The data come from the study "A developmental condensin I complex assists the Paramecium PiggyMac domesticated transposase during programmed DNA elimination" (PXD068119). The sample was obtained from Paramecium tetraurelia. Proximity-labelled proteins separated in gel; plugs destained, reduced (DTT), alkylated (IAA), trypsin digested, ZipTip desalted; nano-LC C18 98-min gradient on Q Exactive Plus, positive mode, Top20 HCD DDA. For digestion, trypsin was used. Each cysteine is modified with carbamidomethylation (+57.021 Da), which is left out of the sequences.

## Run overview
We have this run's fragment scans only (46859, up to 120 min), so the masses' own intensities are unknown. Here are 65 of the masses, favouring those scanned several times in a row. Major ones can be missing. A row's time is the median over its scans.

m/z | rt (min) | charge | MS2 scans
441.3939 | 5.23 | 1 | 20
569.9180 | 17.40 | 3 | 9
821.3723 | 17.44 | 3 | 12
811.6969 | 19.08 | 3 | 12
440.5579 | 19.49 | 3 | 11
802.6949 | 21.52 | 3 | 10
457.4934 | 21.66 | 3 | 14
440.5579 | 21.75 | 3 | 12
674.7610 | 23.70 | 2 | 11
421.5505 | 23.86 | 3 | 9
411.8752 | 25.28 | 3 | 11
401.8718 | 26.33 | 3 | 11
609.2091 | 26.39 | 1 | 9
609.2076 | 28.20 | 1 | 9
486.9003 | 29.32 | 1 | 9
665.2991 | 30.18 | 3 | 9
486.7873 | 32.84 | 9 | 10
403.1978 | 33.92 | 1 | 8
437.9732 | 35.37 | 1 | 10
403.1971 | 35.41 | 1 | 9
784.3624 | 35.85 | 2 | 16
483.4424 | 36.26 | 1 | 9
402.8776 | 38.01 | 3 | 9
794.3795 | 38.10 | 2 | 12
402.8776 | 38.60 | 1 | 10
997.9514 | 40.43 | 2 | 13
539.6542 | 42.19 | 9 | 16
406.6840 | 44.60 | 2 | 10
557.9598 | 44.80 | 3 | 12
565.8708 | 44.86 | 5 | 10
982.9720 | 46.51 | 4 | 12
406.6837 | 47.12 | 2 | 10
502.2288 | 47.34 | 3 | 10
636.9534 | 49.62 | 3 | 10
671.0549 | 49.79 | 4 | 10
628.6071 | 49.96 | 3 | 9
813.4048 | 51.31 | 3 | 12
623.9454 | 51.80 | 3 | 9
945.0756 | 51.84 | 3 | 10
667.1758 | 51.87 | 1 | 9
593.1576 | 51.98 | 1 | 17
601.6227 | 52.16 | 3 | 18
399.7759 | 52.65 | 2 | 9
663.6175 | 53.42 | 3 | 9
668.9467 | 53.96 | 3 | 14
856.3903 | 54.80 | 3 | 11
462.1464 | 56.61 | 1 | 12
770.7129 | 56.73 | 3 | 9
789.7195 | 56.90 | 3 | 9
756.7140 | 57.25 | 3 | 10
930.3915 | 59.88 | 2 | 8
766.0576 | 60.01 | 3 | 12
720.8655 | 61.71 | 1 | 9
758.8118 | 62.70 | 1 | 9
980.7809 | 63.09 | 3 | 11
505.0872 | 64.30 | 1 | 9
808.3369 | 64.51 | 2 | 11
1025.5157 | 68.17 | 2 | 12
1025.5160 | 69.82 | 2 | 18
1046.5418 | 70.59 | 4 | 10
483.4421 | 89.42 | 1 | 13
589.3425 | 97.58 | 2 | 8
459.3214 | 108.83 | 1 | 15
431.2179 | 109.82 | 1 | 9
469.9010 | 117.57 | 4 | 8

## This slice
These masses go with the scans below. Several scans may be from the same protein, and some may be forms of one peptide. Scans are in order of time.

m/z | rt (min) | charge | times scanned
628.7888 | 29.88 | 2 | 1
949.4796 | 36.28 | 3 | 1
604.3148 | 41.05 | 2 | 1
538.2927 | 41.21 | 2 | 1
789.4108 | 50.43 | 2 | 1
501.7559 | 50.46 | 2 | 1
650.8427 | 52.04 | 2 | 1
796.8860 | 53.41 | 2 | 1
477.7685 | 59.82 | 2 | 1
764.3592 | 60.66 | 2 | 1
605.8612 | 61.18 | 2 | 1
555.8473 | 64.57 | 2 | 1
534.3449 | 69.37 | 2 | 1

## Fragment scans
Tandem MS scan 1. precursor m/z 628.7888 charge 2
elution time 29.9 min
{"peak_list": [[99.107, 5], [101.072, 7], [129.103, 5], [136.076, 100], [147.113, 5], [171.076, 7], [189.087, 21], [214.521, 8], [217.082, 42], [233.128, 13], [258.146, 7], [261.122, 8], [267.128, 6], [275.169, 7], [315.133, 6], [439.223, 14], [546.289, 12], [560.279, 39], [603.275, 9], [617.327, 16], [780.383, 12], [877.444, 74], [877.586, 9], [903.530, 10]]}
Fragment annotation:
  147.113 y1 +K
  275.169 y2 +Q
  546.289 y5 +GVD
  617.327 y6 +A
  780.383 y7 +Y
  877.444 y8 +P
  439.223 y8++
  217.082 b2 +SE
  129.103 y1-H2O
  258.146 y2-NH3
  189.087 a2
  233.128 int. YP-CO
  261.122 int. YP
  603.275 int. PYAGVD
  101.072 imm Q
  136.076 imm Y
Top hit: SEYPYAGVDQK
Estimated confidence: good
Source protein: Uncharacterized protein (GSPATT00008291001, A0CLZ5)

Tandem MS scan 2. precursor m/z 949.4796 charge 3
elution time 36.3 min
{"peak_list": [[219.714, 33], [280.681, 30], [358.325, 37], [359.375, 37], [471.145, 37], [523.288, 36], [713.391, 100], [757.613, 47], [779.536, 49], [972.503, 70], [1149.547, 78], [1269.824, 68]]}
Fragment annotation:
  713.391 y7
  972.503 y10 +TSA
  1149.547 b12
Top hit: VGDLLHGNTGNAPAAQSAAQTSAPAAQQAK picked at isotope +1
Estimated confidence: tentative
Source protein: 60S acidic ribosomal protein P1 (GSPATT00015011001, A0DAN7), if the peptide is right

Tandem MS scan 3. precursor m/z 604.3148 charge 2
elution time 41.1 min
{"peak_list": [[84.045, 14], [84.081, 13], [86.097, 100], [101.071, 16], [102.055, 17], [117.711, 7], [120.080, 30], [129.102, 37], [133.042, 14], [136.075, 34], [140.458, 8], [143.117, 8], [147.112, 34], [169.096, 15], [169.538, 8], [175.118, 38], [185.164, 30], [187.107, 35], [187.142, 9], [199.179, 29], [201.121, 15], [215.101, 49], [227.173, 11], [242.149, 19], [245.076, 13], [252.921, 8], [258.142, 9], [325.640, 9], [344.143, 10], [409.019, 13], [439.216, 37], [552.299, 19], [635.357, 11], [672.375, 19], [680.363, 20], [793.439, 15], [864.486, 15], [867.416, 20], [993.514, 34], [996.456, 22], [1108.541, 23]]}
Fragment annotation:
  147.112 y1 +K
  439.216 y3 +YE
  552.299 y4 +I
  680.363 y5 +Q
  793.439 y6 +I
  864.486 y7 +A
  993.514 y8 +E
  1108.541 y9 +D
  215.101 b2 +VD
  344.143 b3 +E
  129.102 y1-H2O
  258.142 y2-H2O
  187.107 a2
  242.149 int. IQ
  245.076 int. DE
  84.045 imm E-H2O
  84.081 imm K-NH3
  86.097 imm L/I
  101.071 imm Q
  102.055 imm E
  136.075 imm Y
Top hit: VDEAIQIYEK
Estimated confidence: firm
Source protein: Hsp70-Hsp90 organising protein (GSPATT00024144001, A0E7Z9)

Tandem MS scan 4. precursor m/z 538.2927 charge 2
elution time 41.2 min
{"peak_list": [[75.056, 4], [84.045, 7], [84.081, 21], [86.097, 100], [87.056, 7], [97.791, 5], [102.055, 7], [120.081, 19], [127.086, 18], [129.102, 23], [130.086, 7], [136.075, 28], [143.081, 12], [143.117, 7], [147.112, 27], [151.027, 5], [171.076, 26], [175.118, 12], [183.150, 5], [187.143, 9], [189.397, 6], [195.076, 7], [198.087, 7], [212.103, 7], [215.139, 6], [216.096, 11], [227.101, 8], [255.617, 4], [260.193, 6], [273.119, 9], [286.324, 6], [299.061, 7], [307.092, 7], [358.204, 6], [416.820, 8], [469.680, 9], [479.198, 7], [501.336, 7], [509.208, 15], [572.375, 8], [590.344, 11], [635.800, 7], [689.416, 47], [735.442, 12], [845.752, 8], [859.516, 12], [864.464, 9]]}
Fragment annotation:
  147.112 y1 +K
  260.193 y2 +L
  501.336 y4 +LQ
  572.375 y5 +A
  735.442 y6 +Y
  212.103 b2 +NP
  129.102 y1-H2O
  130.086 y1-NH3
  195.076 b2-NH3
  87.056 a1
  84.045 imm E-H2O
  84.081 imm K-NH3
  86.097 imm L/I
  102.055 imm E
  136.075 imm Y
Top hit: NPEYALQLK
Estimated confidence: good
Source protein: GOLD domain-containing protein (GSPATT00038032001, A0CFM5)

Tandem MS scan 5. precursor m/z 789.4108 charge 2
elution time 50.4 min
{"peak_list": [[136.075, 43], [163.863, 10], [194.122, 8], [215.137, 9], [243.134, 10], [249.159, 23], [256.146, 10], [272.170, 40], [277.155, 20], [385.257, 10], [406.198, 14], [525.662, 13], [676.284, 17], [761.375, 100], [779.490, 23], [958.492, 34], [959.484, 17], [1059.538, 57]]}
Fragment annotation:
  272.170 y2 +PR
  385.257 y3 +I
  958.492 y8
  1059.538 y9 +T
  277.155 b2 +YL
  406.198 b3 +E
  249.159 a2
  215.137 int. LT
  243.134 int. LE
  136.075 imm Y
Top hit: YLELTSQQETIPR
Estimated confidence: firm
Source protein: Intraflagellar transport protein 80 homolog (GSPATT00018269001, A0DLY4)

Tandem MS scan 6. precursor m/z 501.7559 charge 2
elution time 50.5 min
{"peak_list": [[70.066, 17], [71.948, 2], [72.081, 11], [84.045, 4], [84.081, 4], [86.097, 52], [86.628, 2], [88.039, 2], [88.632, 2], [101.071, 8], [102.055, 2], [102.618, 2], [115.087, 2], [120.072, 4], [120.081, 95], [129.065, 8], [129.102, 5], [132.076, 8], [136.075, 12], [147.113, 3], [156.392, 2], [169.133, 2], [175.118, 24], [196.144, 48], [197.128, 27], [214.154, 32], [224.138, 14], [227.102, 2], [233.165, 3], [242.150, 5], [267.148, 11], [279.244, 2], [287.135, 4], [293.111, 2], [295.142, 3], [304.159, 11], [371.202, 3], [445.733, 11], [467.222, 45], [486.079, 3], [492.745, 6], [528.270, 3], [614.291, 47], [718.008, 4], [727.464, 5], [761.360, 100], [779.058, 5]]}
Fragment annotation:
  175.118 y1 +R
  304.159 y2 +E
  467.222 y3 +Y
  614.291 y4 +F
  761.360 y5 +F
  242.150 b2 +QI
  287.135 y2-NH3
  224.138 b2-H2O
  371.202 b3-H2O
  101.071 a1
  214.154 a2
  492.745 precursor-H2O++
  267.148 int. FF-CO
  293.111 int. YE
  295.142 int. FF
  84.045 imm E-H2O
  86.097 imm L/I
  102.055 imm E
  120.081 imm F
  136.075 imm Y
Top hit: QIFFYER
Estimated confidence: firm
Source protein: Mitochondrial carrier protein (GSPATT00018926001, A0DNW3)

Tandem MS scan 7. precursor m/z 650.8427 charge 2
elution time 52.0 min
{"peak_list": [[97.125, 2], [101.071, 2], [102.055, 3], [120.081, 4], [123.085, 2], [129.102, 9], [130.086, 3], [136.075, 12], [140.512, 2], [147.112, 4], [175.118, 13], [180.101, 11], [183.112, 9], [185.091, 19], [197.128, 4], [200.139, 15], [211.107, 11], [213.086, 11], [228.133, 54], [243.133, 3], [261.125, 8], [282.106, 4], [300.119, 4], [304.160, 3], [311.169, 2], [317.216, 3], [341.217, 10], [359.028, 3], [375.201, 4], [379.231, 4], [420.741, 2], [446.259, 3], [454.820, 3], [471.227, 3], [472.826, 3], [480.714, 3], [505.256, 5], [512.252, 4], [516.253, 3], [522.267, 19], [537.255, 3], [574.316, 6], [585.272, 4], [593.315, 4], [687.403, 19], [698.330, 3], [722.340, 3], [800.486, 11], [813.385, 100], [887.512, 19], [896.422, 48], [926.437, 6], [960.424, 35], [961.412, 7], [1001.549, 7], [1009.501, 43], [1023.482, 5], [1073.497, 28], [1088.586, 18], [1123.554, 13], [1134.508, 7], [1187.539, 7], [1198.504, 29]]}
Fragment annotation:
  147.112 y1 +K
  317.216 y3 +GL
  446.259 y4 +E
  574.316 y5 +Q
  687.403 y6 +L
  800.486 y7 +L
  887.512 y8 +S
  1001.549 y9 +N
  1088.586 y10 +S
  593.315 y11++ +P
  213.086 b2 +DP
  300.119 b3 +S
  129.102 y1-H2O
  130.086 y1-NH3
  282.106 b3-H2O
  1023.482 b10-H2O
  185.091 a2
  101.071 imm Q
  102.055 imm E
Top hit: DPSNSLLQEGLK
Estimated confidence: firm
Source protein: Hsp70-Hsp90 organising protein (GSPATT00024144001, A0E7Z9)
Probable co-eluting peptide: INLM[Oxidation]YQFAER, charge 2, m/z 650.82; its peaks: y1 175.118, b2 228.133, y2 304.160, b3 341.217, y4 522.267, y6 813.385, b7 926.437, y7 960.424, y8 1073.497, y9 1187.539

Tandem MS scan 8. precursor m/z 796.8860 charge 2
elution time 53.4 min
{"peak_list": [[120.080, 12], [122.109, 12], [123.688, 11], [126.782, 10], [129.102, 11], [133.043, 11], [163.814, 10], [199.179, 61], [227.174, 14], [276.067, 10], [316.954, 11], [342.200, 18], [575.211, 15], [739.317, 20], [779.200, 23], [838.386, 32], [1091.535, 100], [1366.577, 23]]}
Fragment annotation:
  739.317 y6
  838.386 y7 +V
  1091.535 y10 +PGV
  1366.577 y12 +DC
  227.174 b2 +II
  342.200 b3 +D
  129.102 y1-H2O
  199.179 a2
  120.080 imm F
  133.043 imm C(cam)
Top hit: IIDCPGVVFDSENK
Estimated confidence: good
Source protein: CP-type G domain-containing protein (GSPATT00033123001, A0BXK3)

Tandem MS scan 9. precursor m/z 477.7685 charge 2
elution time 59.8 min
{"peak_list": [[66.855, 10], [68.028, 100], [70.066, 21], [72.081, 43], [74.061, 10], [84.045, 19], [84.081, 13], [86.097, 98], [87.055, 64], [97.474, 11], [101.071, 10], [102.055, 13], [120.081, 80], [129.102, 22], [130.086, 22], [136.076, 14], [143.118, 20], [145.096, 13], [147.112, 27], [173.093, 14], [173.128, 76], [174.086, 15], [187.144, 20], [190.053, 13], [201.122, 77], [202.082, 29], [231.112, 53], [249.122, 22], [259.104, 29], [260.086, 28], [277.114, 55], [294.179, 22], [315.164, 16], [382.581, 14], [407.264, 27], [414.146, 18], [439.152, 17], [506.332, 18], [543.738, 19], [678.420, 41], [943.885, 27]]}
Fragment annotation:
  147.112 y1 +K
  294.179 y2 +F
  407.264 y3 +L
  506.332 y4 +V
  678.420 y6 +AT
  277.114 b2 +EF
  129.102 y1-H2O
  130.086 y1-NH3
  259.104 b2-H2O
  102.055 a1
  249.122 a2
  72.081 imm V
  74.061 imm T
  84.045 imm E-H2O
  84.081 imm K-NH3
  86.097 imm L/I
  120.081 imm F
Top hit: EFATVLFK
Estimated confidence: firm
Source protein: CP-type G domain-containing protein (GSPATT00033123001, A0BXK3)

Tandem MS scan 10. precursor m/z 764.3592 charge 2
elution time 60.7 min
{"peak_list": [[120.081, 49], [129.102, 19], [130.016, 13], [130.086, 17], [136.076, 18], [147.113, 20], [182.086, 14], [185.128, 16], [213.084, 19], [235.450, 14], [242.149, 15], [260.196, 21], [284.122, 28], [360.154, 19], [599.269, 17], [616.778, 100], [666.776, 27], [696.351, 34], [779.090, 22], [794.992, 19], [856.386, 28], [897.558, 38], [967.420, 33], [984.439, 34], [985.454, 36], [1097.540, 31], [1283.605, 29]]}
Fragment annotation:
  147.113 y1 +K
  260.196 y2 +I
  696.351 y6
  856.386 y7 +C
  984.439 y8 +Q
  1097.540 y9 +I
  1283.605 y11 +DA
  360.154 b3 +FPD
  129.102 y1-H2O
  130.086 y1-NH3
  967.420 y8-NH3
  185.128 int. AI
  213.084 int. PD
  242.149 int. IQ
  284.122 int. PDA
  120.081 imm F
  136.076 imm Y
Top hit: FPDAIQCYSDAIK
Estimated confidence: firm
Source protein: Hsp70-Hsp90 organising protein (GSPATT00024144001, A0E7Z9)

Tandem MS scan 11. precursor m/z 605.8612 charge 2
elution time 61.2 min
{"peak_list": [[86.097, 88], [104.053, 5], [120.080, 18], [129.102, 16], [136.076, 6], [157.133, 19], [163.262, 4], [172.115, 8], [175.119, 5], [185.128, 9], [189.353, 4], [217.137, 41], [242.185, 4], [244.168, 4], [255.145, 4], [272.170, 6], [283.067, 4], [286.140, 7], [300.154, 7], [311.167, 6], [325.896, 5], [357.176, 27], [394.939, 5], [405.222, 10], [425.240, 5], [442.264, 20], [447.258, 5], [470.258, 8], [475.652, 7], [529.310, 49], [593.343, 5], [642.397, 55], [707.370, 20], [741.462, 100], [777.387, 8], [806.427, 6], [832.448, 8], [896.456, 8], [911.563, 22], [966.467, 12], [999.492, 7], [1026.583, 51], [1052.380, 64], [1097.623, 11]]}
Fragment annotation:
  175.119 y1 +R
  272.170 y2 +P
  529.310 y5 +GSI
  642.397 y6 +L
  741.462 y7 +V
  911.563 y9 +GI
  1026.583 y10 +D
  1097.623 y11 +A
  185.128 b2 +IA
  300.154 b3 +D
  357.176 b4 +G
  470.258 b5 +I
  255.145 y2-NH3
  157.133 a2
  442.264 a5
  286.140 int. DGI
  86.097 imm L/I
Top hit: IADGIVLGSIPR
Estimated confidence: firm
Source protein: PARP1-like PADR1 domain-containing protein (GSPATT00008495001, A0CMJ9)

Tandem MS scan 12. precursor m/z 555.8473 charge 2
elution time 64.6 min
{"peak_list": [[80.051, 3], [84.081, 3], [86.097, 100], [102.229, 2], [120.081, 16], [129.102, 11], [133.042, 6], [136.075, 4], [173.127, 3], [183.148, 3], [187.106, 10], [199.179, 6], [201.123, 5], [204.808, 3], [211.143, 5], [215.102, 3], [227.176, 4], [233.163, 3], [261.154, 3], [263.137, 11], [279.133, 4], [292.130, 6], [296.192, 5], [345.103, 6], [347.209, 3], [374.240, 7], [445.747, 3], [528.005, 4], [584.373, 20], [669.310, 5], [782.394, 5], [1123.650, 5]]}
Fragment annotation:
  261.154 y2 +NK
  374.240 y3 +L
  584.373 y5 +PI
  201.123 b2 +IS
  129.102 y1-H2O
  296.192 b3-H2O
  173.127 a2
  183.148 int. PI-CO
  199.179 int. IL-CO
  211.143 int. PI
  227.176 int. IL
  84.081 imm K-NH3
  86.097 imm L/I
Top hit: ISLNVPILNK
Estimated confidence: tentative
Source protein: Ubiquitin-like domain-containing protein (GSPATT00015447001, A0DC03), if the peptide is right

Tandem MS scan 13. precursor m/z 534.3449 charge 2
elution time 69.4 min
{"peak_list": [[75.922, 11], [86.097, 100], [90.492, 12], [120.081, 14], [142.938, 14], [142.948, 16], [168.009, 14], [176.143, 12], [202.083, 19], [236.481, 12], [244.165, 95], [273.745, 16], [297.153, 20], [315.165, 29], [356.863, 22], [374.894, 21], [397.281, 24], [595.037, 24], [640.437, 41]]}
Fragment annotation:
  244.165 y2 +PK
  640.437 y6
  202.083 b2 +NS
  315.165 b3 +L
  297.153 b3-H2O
  397.281 int. LILG
  86.097 imm L/I
Top hit: NSLILGLIPK
Estimated confidence: tentative
Also possible: NSLIIGLIPK (tentative)
The I/L forms fit the peaks equally well.
Source protein: Uncharacterized protein (GSPATT00001615001, A0CX94)

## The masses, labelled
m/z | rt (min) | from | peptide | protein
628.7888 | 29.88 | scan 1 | SEYPYAGVDQK | Uncharacterized protein (A0CLZ5)
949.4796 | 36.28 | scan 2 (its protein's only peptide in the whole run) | VGDLLHGNTGNAPAAQSAAQTSAPAAQQAK picked at isotope +1 (uncertain) | 60S acidic ribosomal protein P1 (A0DAN7), if the peptide is right (rests on one peptide)
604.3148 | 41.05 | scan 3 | VDEAIQIYEK | Hsp70-Hsp90 organising protein (A0E7Z9)
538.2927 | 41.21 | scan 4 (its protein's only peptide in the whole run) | NPEYALQLK | GOLD domain-containing protein (A0CFM5) (rests on one peptide)
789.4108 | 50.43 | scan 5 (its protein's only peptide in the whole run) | YLELTSQQETIPR | Intraflagellar transport protein 80 homolog (A0DLY4) (rests on one peptide)
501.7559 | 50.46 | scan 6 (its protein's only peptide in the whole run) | QIFFYER | Mitochondrial carrier protein (A0DNW3) (rests on one peptide)
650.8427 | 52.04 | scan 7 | DPSNSLLQEGLK | Hsp70-Hsp90 organising protein (A0E7Z9)
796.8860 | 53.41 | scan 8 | IIDCPGVVFDSENK | CP-type G domain-containing protein (A0BXK3)
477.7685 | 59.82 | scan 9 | EFATVLFK | CP-type G domain-containing protein (A0BXK3)
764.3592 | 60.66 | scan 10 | FPDAIQCYSDAIK | Hsp70-Hsp90 organising protein (A0E7Z9)
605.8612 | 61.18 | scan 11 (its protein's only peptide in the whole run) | IADGIVLGSIPR | PARP1-like PADR1 domain-containing protein (A0CMJ9) (rests on one peptide)
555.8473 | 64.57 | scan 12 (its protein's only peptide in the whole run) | ISLNVPILNK (uncertain) | Ubiquitin-like domain-containing protein (A0DC03), if the peptide is right (rests on one peptide)
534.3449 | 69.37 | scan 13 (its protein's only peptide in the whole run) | NSLILGLIPK (I or L uncertain) | Uncharacterized protein (A0CX94) (rests on one peptide)

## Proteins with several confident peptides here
- Scans 3, 7 and 10: 3 peptides of Hsp70-Hsp90 organising protein (GSPATT00024144001, A0E7Z9). These scans cover residues 102-113, 370-379 and 430-442 of its 601 residues.
- Scans 8 and 9: 2 peptides of CP-type G domain-containing protein (GSPATT00033123001, A0BXK3). These scans cover residues 193-200 and 307-320 of its 416 residues.